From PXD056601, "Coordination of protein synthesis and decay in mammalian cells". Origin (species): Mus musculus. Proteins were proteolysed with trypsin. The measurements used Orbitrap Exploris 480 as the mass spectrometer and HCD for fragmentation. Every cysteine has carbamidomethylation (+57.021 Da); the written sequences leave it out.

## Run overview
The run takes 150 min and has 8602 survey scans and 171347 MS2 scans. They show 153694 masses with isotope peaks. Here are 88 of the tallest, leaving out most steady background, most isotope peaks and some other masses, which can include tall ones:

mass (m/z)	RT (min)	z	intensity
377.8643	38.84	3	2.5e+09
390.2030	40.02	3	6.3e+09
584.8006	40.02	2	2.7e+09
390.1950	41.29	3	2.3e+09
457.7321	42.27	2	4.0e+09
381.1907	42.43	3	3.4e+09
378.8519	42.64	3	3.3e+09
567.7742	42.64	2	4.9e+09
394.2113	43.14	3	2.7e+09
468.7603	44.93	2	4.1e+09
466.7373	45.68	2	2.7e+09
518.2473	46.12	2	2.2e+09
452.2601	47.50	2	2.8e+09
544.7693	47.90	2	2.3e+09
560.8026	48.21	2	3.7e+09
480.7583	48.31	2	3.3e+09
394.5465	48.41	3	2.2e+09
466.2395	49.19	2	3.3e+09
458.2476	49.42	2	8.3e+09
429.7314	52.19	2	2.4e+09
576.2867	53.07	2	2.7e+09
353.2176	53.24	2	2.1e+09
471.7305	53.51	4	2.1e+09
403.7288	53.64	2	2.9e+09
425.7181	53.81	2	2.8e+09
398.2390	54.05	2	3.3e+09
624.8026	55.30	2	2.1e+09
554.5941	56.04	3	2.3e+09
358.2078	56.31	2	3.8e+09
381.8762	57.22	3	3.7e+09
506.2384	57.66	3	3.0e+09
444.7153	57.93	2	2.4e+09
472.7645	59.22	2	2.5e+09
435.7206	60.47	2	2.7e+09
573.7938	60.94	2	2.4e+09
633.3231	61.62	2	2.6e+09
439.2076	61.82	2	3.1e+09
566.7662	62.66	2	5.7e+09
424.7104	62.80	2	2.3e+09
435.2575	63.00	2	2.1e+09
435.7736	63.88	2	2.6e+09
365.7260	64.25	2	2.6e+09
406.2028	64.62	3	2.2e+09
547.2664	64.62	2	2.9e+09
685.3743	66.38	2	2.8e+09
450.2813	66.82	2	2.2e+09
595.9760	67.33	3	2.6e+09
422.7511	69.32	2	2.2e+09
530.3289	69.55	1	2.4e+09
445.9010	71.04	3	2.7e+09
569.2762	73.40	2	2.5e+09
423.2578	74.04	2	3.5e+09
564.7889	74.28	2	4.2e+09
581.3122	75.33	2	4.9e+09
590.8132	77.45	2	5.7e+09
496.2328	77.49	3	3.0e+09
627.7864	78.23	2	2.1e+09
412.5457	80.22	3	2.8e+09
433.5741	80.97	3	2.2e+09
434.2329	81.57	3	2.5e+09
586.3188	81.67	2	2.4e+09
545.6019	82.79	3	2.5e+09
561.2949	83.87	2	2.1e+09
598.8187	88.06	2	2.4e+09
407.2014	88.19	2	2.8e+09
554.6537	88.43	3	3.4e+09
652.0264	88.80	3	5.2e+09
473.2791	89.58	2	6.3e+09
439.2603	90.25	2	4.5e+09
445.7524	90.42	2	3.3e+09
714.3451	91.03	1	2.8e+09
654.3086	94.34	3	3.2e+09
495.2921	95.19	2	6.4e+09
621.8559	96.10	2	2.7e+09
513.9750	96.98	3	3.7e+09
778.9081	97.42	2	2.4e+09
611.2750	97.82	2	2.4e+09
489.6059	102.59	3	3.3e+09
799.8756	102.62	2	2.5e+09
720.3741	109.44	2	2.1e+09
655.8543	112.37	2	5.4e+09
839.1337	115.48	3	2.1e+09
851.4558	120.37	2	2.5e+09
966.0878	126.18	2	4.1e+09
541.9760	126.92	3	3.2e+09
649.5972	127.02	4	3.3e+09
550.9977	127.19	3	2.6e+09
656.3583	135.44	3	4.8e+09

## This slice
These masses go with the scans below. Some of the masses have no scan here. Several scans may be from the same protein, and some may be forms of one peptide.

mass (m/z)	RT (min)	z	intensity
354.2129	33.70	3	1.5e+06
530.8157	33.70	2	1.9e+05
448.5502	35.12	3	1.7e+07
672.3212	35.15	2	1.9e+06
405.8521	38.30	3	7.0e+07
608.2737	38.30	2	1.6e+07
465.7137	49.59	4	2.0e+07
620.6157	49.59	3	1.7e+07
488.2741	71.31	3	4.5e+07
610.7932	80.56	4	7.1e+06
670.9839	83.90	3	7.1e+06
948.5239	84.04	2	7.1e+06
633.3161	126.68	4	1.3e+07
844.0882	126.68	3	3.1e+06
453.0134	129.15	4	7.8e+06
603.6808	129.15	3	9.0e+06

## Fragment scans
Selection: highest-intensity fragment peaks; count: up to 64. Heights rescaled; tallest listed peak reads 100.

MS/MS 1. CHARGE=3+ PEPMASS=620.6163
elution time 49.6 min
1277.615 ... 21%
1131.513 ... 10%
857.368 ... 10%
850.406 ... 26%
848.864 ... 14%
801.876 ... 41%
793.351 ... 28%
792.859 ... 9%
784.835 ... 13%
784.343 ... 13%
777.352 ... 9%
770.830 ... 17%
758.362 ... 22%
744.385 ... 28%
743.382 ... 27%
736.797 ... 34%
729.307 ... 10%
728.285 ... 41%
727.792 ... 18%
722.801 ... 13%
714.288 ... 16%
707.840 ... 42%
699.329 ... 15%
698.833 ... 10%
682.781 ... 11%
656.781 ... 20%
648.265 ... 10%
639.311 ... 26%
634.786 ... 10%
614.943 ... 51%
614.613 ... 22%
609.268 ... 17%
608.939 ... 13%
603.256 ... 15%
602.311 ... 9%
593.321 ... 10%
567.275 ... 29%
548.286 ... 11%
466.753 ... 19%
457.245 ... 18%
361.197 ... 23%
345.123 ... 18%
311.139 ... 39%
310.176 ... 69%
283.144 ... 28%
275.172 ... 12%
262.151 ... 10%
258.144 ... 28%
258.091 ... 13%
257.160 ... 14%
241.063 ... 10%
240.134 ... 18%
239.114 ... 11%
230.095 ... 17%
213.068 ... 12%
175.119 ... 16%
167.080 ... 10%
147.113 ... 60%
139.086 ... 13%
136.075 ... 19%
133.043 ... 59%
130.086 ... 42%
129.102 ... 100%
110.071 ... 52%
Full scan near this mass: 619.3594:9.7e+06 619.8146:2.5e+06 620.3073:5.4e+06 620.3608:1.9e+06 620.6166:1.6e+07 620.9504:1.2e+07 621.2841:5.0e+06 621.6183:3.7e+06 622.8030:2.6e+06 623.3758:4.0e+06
Ion assignments:
147.113 y1
275.172 y2
548.286 y4
466.753 y7^2+
1277.615 y10
639.311 y10^2+
707.840 y11^2+
758.362 y12^2+
801.876 y13^2+
850.406 y14^2+
567.275 y14^3+
258.091 b2
345.123 b3
656.781 b11^2+
736.797 b12^2+
857.368 b14^2+
129.102 y1-H2O
130.086 y1-NH3
257.160 y2-H2O
258.144 y2-NH3
698.833 y11-H2O^2+
699.329 y11-NH3^2+
648.265 b11-NH3^2+
727.792 b12-H2O^2+
728.285 b12-NH3^2+
848.864 b14-NH3^2+
133.043 a1
230.095 a2
614.613 precursor-H2O^3+
614.943 precursor-NH3^3+
239.114 int. TH
110.071 immonium H
Candidates, best first:
1. CPSTHSEELRDCIQK: 0.99
Protein: Glutamate--cysteine ligase regulatory subunit (Gclm, O09172)

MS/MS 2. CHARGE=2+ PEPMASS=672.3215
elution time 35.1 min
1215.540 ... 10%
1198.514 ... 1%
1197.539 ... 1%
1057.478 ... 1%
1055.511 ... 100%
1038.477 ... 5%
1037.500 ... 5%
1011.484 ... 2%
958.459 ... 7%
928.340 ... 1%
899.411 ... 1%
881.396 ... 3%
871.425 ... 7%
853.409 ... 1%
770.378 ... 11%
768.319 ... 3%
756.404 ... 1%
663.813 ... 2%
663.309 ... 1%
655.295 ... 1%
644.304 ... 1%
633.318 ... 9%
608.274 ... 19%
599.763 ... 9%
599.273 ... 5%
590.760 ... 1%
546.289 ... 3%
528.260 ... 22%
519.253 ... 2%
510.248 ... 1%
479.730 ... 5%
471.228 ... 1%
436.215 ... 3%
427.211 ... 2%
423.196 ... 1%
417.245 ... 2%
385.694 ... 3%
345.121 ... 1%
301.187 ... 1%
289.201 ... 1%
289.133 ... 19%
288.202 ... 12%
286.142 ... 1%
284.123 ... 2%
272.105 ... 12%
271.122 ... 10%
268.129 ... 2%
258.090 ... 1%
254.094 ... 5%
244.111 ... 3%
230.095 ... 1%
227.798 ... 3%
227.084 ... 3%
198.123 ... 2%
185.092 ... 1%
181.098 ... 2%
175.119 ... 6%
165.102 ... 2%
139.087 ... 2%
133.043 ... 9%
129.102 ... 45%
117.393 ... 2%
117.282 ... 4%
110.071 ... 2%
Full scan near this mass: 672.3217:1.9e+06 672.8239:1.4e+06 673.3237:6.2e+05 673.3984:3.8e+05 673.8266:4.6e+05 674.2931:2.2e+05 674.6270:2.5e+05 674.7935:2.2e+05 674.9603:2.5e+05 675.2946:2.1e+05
Ion assignments:
175.119 y1
288.202 y2
417.245 y3
546.289 y4
633.318 y5
770.378 y6
385.694 y6^2+
871.425 y7
436.215 y7^2+
958.459 y8
479.730 y8^2+
1055.511 y9
528.260 y9^2+
1215.540 y10
608.274 y10^2+
289.133 b2
853.409 y7-H2O
427.211 y7-H2O^2+
1037.500 y9-H2O
1038.477 y9-NH3
519.253 y9-H2O^2+
1197.539 y10-H2O
1198.514 y10-NH3
599.273 y10-H2O^2+
599.763 y10-NH3^2+
271.122 b2-H2O
272.105 b2-NH3
663.813 precursor-NH3^2+
185.092 int. PS
230.095 int. CP-CO
258.090 int. CP
268.129 int. PST-H2O
286.142 int. PST
345.121 int. CPS
423.196 int. PSTH
110.071 immonium H
133.043 immonium C(cam)
Candidates, best first:
1. KCPSTHSEELR: 0.99
Protein: Glutamate--cysteine ligase regulatory subunit (Gclm, O09172)

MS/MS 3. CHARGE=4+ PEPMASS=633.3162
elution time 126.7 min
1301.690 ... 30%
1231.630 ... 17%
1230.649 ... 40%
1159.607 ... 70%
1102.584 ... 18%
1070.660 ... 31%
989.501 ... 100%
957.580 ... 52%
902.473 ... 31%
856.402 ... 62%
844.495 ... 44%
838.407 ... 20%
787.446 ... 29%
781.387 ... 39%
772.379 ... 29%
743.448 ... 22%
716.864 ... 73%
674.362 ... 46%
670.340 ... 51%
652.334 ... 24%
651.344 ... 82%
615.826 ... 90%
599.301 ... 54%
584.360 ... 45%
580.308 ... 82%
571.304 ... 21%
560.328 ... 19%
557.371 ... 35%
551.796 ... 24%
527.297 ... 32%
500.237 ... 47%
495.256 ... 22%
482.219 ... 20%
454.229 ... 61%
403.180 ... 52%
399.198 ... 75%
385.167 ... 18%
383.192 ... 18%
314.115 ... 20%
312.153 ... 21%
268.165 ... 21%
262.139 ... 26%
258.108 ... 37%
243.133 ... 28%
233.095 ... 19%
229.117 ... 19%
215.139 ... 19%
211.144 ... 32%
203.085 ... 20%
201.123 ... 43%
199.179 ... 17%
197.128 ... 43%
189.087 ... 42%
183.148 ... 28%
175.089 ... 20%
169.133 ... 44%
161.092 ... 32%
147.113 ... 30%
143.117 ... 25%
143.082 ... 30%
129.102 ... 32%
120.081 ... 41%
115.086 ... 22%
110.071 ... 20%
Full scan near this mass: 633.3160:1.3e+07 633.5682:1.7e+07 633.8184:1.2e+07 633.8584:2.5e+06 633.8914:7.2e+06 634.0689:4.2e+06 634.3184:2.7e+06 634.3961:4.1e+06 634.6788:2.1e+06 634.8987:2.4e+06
Ion assignments:
147.113 y1
262.139 y2
399.198 y3
527.297 y4
674.362 y5
787.446 y6
902.473 y7
989.501 y8
495.256 y8^2+
1102.584 y9
551.796 y9^2+
1159.607 y10
580.308 y10^2+
1230.649 y11
615.826 y11^2+
1301.690 y12
651.344 y12^2+
716.864 y13^2+
781.387 y14^2+
189.087 b2
403.180 b4
500.237 b5
599.301 b6
670.340 b7
856.402 b9
129.102 y1-H2O
571.304 y10-H2O^2+
772.379 y14-H2O^2+
385.167 b4-H2O
482.219 b5-H2O
652.334 b7-H2O
161.092 a2
115.086 int. AA-CO
143.082 int. AA
169.133 int. PV-CO
175.089 int. MA-CO
197.128 int. PV
201.123 int. LS
203.085 int. MA
215.139 int. LE-CO
229.117 int. DL
243.133 int. LE
258.108 int. AAD
268.165 int. PVA
312.153 int. VDP
383.192 int. DPVA
454.229 int. PVAAD
110.071 immonium H
120.081 immonium F
Candidates, best first:
1. TSVDPVAADLEMAAGLSDIFKHDK: 0.99
Protein: Coiled-coil domain-containing protein 127 (Ccdc127, Q3TC33)

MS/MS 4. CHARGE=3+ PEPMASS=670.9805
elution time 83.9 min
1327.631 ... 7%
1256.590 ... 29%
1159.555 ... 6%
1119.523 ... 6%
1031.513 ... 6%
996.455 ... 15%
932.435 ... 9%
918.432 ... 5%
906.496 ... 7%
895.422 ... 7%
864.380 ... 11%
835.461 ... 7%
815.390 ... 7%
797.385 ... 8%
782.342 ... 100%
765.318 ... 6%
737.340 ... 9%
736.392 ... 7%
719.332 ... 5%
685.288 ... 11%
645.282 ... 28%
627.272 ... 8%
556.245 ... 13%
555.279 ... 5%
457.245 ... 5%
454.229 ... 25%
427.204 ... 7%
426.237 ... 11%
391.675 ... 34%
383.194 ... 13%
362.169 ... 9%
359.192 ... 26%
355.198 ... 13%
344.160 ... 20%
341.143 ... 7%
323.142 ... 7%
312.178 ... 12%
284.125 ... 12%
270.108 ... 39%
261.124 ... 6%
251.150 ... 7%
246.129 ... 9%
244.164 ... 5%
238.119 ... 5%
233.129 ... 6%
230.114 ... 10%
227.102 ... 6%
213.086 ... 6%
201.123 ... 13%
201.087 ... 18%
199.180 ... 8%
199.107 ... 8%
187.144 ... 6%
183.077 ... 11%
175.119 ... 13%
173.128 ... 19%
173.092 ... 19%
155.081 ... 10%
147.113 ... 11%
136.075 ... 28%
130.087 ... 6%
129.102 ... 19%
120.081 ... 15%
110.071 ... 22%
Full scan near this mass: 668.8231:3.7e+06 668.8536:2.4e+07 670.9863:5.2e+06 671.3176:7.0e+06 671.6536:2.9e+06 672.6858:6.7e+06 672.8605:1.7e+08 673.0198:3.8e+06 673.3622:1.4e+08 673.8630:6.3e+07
Ion assignments:
312.178 y2
427.204 y3
556.245 y4
685.288 y5
782.342 y6
391.675 y6^2+
895.422 y7
1256.590 y10
1327.631 y11
201.087 b2
765.318 y6-NH3
932.435 y17-H2O^2+
183.077 b2-H2O
284.125 b3-H2O
737.340 b8-H2O
173.092 a2
155.081 int. PG
199.107 int. TP
227.102 int. PE
233.129 int. PY-CO
261.124 int. PY
270.108 int. PGD
344.160 int. PYT-H2O
362.169 int. PYT
383.194 int. PGDI
454.229 int. PGDIA
627.272 int. PEEDR
110.071 immonium H
136.075 immonium Y
Candidates, best first:
1. EATPGDIAPYTIPEEDRH: 0.99
Protein: Importin-7 (Ipo7, Q9EPL8)

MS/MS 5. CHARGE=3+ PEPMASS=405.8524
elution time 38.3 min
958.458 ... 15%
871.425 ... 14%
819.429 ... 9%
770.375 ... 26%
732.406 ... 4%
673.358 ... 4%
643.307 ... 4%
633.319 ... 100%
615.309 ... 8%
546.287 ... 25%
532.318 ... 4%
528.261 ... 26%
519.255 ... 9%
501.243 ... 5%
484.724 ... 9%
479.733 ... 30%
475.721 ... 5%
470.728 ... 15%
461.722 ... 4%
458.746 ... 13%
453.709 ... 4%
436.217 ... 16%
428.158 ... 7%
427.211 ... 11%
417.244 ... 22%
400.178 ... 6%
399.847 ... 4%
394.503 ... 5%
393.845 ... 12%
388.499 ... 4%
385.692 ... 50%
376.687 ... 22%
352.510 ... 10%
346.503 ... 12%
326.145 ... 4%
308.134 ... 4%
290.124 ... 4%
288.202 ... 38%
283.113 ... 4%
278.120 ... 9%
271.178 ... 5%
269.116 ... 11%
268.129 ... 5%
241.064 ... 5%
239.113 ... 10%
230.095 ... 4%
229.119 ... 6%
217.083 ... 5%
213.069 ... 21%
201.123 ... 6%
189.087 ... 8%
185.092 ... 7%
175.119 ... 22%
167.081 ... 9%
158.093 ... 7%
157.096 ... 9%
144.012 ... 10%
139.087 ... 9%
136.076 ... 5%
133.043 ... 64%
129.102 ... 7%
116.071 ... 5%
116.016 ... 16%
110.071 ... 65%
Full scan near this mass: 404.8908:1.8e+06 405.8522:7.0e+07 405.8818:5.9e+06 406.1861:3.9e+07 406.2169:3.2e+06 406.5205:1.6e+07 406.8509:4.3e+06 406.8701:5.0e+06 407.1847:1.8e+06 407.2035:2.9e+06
Against scan 2, the neutral mass is about 128.09 Da lighter. Recurring here: that scan's y5, y6, y6^2+, y7, y7^2+, y8, y8^2+ and y9^2+.
Ion assignments:
175.119 y1
288.202 y2
417.244 y3
546.287 y4
633.319 y5
770.375 y6
385.692 y6^2+
871.425 y7
436.217 y7^2+
958.458 y8
479.733 y8^2+
528.261 y9^2+
352.510 y9^3+
158.093 y1-NH3
271.178 y2-NH3
615.309 y5-H2O
376.687 y6-H2O^2+
427.211 y7-H2O^2+
470.728 y8-H2O^2+
519.255 y9-H2O^2+
428.158 b4-H2O
283.113 b5-H2O^2+
133.043 a1
230.095 a2
399.847 precursor-H2O^3+
400.178 precursor-NH3^3+
157.096 int. PS-CO
167.081 int. PS-H2O
185.092 int. PS
189.087 int. ST
217.083 int. SE
239.113 int. TH
308.134 int. STH-H2O
326.145 int. STH
110.071 immonium H
Candidates, best first:
1. CPSTHSEELR: 0.99
Protein: Glutamate--cysteine ligase regulatory subunit (Gclm, O09172)

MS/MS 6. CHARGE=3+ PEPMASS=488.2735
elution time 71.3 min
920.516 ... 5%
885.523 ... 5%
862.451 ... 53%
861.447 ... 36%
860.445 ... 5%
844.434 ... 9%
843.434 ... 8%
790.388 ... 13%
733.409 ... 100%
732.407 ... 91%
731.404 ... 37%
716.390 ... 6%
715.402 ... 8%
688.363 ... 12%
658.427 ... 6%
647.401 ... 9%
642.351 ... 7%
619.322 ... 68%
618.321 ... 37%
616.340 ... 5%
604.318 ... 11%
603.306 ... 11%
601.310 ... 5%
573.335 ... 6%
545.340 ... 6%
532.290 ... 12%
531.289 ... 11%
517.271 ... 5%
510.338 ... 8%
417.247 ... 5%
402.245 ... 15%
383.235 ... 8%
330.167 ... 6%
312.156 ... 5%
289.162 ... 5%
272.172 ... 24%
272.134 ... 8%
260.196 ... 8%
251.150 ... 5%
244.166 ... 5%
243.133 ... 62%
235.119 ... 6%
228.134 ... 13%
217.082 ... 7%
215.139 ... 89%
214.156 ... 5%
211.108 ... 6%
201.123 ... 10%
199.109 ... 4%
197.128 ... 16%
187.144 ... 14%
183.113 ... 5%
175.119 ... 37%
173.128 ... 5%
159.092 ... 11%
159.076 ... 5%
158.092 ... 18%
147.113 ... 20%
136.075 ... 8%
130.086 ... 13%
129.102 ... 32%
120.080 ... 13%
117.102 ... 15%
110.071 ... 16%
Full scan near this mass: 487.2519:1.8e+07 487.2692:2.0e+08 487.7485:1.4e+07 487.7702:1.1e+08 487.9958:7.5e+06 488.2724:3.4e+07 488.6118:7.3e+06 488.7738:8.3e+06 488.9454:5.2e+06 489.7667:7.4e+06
Ion assignments:
147.113 y1
260.196 y2
187.144 y3^2+
510.338 y4
647.401 y5
920.516 y7
228.134 b2
129.102 y1-H2O
130.086 y1-NH3
211.108 b2-NH3
110.071 immonium H
Candidates, best first:
1. VQLTTCIHHIIK: 0.90
Protein: Importin-7 (Ipo7, Q9EPL8)

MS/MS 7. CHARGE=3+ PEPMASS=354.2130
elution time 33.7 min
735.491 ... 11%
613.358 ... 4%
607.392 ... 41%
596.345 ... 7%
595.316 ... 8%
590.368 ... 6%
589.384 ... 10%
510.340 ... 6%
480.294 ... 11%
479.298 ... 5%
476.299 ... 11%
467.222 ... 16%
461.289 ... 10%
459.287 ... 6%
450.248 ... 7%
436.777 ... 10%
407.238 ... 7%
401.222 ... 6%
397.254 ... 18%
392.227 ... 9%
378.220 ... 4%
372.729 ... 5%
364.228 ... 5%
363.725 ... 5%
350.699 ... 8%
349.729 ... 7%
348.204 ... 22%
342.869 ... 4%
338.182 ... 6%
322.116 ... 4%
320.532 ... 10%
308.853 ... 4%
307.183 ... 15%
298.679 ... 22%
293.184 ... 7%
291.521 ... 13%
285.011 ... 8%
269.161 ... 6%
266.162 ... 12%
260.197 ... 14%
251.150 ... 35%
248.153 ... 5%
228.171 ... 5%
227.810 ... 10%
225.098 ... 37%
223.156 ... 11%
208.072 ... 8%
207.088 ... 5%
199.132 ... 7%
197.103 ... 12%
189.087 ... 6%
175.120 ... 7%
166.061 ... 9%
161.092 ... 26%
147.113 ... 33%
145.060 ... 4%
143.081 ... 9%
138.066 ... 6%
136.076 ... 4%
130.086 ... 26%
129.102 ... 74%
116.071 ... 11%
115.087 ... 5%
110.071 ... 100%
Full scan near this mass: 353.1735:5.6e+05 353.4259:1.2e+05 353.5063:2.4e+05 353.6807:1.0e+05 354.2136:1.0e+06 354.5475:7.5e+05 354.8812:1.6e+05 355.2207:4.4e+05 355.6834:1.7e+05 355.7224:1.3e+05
Ion assignments:
147.113 y1
260.197 y2
397.254 y3
199.132 y3^2+
510.340 y4
607.392 y5
735.491 y6
436.777 y7^2+
291.521 y7^3+
480.294 y8^2+
320.532 y8^3+
189.087 b2
401.222 b7^2+
129.102 y1-H2O
130.086 y1-NH3
590.368 y5-NH3
161.092 a2
197.103 int. SH-CO
207.088 int. SH-H2O
223.156 int. LH-CO
225.098 int. SH
251.150 int. LH
266.162 int. HK
348.204 int. PLH
450.248 int. SHKP
461.289 int. PLHL
476.299 int. HKPL
110.071 immonium H
Candidates, best first:
1. TSHKPLHLK: 0.99
Protein: Zinc finger MIZ domain-containing protein 1 (Zmiz1, Q6P1E1)

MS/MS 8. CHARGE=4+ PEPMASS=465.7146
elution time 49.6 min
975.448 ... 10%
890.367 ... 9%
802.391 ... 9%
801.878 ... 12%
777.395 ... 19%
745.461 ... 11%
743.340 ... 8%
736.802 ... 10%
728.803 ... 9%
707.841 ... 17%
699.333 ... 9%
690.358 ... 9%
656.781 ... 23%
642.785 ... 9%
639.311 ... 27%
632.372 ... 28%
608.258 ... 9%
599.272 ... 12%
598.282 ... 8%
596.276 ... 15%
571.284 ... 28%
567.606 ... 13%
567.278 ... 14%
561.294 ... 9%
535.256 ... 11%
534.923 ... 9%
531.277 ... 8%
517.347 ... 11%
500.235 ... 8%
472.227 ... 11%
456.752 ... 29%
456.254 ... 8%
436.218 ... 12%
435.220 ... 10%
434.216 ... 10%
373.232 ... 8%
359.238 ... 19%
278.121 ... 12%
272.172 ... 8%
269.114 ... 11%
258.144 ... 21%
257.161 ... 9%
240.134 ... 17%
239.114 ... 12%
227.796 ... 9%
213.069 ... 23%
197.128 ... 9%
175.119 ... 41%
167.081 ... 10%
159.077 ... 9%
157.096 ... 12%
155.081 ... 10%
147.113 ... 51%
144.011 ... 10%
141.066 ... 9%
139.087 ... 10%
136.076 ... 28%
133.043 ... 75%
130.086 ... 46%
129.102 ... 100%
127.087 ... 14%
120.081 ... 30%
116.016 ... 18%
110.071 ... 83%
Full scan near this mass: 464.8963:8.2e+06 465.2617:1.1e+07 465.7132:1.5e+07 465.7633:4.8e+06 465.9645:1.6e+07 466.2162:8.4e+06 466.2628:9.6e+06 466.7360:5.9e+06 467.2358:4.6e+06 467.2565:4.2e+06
Same neutral mass as scan 1, at another charge and at about the same time. Recurring here: scan 1's b11^2+, b12^2+, y1, y10^2+, y11^2+, y13^2+ and y14^3+.
Ion assignments:
147.113 y1
531.277 y8^2+
639.311 y10^2+
707.841 y11^2+
472.227 y11^3+
801.878 y13^2+
534.923 y13^3+
567.278 y14^3+
599.272 b10^2+
656.781 b11^2+
736.802 b12^2+
129.102 y1-H2O
130.086 y1-NH3
257.161 y2-H2O
258.144 y2-NH3
802.391 y6-NH3
699.333 y11-NH3^2+
133.043 a1
110.071 immonium H
535.256 y13^3+ isotope
Candidates, best first:
1. CPSTHSEELRDCIQK: 0.99
Protein: Glutamate--cysteine ligase regulatory subunit (Gclm, O09172)

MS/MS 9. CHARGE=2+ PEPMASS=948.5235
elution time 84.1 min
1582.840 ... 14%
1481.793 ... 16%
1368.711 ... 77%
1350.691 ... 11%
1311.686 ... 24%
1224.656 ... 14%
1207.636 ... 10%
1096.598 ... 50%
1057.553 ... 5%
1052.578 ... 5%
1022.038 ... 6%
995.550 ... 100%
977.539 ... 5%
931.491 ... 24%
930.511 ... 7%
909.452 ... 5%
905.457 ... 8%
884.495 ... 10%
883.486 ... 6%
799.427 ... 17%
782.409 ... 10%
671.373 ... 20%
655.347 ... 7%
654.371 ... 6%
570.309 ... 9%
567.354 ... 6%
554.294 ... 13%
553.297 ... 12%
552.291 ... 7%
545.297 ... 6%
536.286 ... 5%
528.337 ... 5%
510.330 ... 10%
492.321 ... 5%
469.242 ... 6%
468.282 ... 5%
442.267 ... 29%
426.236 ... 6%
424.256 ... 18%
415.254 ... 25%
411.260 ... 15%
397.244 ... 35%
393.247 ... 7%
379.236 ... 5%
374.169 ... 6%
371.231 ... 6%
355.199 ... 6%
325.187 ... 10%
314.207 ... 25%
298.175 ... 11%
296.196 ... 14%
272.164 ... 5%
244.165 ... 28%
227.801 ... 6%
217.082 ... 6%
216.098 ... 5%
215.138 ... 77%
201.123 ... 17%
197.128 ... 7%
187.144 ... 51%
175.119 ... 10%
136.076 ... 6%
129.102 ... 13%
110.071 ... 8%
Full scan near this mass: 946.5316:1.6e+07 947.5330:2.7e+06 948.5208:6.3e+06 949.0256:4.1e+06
Ion assignments:
244.165 y2
442.267 y4
671.373 y6
799.427 y7
995.550 y9
1096.598 y10
1224.656 y11
1311.686 y12
1368.711 y13
1481.793 y14
1582.840 y15
215.138 b2
314.207 b3
415.254 b4
528.337 b5
129.102 y1-H2O
424.256 y4-H2O
553.297 y5-NH3
782.409 y7-NH3
977.539 y9-H2O
1207.636 y11-NH3
1350.691 y13-H2O
197.128 b2-H2O
296.196 b3-H2O
397.244 b4-H2O
510.330 b5-H2O
567.354 b6-H2O
883.486 b9-H2O
187.144 a2
201.123 int. VT
216.098 int. SQ
298.175 int. TPV
325.187 int. PVQ
371.231 int. VTLG
374.169 int. GSQT
426.236 int. QTPV
554.294 int. PVQTQ
Candidates, best first:
1. TLVTLGSQTPVQTQPTPK: 0.99
Protein: Zinc finger protein 346 (Znf346, Q9R0B7)

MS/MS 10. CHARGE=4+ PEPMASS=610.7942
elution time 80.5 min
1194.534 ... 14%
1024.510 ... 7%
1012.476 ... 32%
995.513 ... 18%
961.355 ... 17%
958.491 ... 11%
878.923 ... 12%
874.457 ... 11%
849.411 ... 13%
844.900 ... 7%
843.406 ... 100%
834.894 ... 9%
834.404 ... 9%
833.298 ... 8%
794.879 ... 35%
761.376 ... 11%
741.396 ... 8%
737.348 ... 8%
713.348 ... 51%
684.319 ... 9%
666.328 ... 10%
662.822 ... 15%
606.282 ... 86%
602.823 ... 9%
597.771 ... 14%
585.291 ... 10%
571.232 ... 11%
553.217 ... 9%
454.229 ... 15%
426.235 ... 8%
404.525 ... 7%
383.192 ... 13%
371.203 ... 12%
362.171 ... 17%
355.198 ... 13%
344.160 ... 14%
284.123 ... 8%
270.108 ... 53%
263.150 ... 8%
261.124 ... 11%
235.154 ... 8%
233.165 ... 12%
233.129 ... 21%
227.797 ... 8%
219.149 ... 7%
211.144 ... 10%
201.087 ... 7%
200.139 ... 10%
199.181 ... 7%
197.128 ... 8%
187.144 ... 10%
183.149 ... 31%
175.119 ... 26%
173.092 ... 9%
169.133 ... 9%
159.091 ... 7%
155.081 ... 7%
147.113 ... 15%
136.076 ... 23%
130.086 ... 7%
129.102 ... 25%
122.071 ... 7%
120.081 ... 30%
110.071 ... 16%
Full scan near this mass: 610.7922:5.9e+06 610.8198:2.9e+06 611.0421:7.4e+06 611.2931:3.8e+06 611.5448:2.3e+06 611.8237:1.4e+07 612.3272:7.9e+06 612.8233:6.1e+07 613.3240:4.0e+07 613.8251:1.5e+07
Against scan 4, the neutral mass is about 429.23 Da heavier. Recurring here: that scan's b2. Moved by the same mass, divided by the ion's charge: that scan's y2 to 741.396 (y5 here), y6^2+ to 606.282 (y9^2+ here).
Ion assignments:
175.119 y1
585.291 y4
741.396 y5
371.203 y5^2+
606.282 y9^2+
404.525 y9^3+
662.822 y10^2+
713.348 y11^2+
794.879 y12^2+
843.406 y13^2+
878.923 y14^2+
201.087 b2
571.232 b6
684.319 b7
1194.534 y9-NH3
597.771 y9-NH3^2+
834.894 y13-NH3^2+
1012.476 y17-H2O^2+
284.123 b3-H2O
737.348 b8-H2O
834.404 b9-H2O
173.092 a2
155.081 int. PG
183.149 int. IP-CO
211.144 int. IP
233.129 int. PY-CO
261.124 int. PY
270.108 int. PGD
344.160 int. PYT-H2O
362.171 int. PYT
383.192 int. PGDI
454.229 int. PGDIA
110.071 immonium H
136.076 immonium Y
Candidates, best first:
1. EATPGDIAPYTIPEEDRHCIR: 0.99
Protein: Importin-7 (Ipo7, Q9EPL8)

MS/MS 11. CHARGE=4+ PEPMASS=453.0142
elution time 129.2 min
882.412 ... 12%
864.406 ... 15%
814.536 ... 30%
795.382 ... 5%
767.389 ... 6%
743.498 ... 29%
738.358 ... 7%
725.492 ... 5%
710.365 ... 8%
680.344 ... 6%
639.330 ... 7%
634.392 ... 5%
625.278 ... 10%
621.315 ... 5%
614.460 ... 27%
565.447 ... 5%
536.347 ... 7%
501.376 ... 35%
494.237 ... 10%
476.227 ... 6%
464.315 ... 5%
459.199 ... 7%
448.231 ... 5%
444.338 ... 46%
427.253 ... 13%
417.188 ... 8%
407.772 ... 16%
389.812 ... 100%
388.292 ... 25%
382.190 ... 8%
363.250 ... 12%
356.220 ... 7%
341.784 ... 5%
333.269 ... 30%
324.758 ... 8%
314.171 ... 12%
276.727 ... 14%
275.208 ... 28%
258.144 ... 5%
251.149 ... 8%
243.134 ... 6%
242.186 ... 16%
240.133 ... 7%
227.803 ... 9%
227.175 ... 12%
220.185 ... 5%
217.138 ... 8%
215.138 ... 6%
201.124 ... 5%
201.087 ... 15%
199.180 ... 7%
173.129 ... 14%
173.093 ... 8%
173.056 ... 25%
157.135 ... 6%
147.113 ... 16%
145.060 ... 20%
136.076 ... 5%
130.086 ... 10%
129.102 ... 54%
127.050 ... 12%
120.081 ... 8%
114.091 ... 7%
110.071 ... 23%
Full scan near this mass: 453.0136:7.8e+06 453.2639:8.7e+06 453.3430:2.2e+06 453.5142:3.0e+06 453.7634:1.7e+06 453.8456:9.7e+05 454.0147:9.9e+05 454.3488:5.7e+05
Ion assignments:
147.113 y1
275.208 y2
388.292 y3
501.376 y4
614.460 y5
743.498 y6
814.536 y7
407.772 y7^2+
464.315 y8^2+
536.347 y10^2+
173.056 b2
494.237 b5
625.278 b6
738.358 b7
795.382 b8
882.412 b9
129.102 y1-H2O
130.086 y1-NH3
725.492 y6-H2O
363.250 y6-H2O^2+
476.227 b5-H2O
864.406 b9-H2O
145.060 a2
710.365 a7
767.389 a8
173.093 int. AE-CO
173.129 int. SL-CO
199.180 int. IL-CO
201.087 int. AE
201.124 int. SL
215.138 int. EI-CO
227.175 int. IL
240.133 int. IGS-H2O
242.186 int. LK
243.134 int. EI
251.149 int. LH
258.144 int. IGS
314.171 int. LAE
356.220 int. EIL
382.190 int. LHM
427.253 int. LAEI
110.071 immonium H
Candidates, best first:
1. DGALHMIGSLAEILLKK: 0.99
Protein: Importin-7 (Ipo7, Q9EPL8)

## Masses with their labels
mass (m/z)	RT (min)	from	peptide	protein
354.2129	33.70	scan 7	TSHKPLHLK	Zmiz1
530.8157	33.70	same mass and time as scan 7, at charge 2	TSHKPLHLK	Zmiz1
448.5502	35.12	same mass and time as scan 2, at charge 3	KCPSTHSEELR	Gclm
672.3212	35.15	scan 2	KCPSTHSEELR	Gclm
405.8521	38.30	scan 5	CPSTHSEELR	Gclm
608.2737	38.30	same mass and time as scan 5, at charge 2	CPSTHSEELR	Gclm
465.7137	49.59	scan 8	CPSTHSEELRDCIQK	Gclm
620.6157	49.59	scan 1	CPSTHSEELRDCIQK	Gclm
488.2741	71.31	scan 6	VQLTTCIHHIIK	Ipo7
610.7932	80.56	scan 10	EATPGDIAPYTIPEEDRHCIR	Ipo7
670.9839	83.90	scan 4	EATPGDIAPYTIPEEDRH	Ipo7
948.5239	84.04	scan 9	TLVTLGSQTPVQTQPTPK	Znf346
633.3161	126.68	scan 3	TSVDPVAADLEMAAGLSDIFKHDK	Ccdc127
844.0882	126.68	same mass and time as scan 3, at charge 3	TSVDPVAADLEMAAGLSDIFKHDK	Ccdc127
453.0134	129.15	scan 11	DGALHMIGSLAEILLKK	Ipo7
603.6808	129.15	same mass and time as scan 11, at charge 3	DGALHMIGSLAEILLKK	Ipo7

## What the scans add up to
- Scans 1, 2, 5 and 8: 3 peptides of Glutamate--cysteine ligase regulatory subunit (Gclm, O09172). These scans cover residues 34-49 of its 274 residues.
- Scans 4, 6, 10 and 11: 4 peptides of Importin-7 (Ipo7, Q9EPL8). These scans cover residues 72-92, 108-119 and 430-446 of its 1038 residues.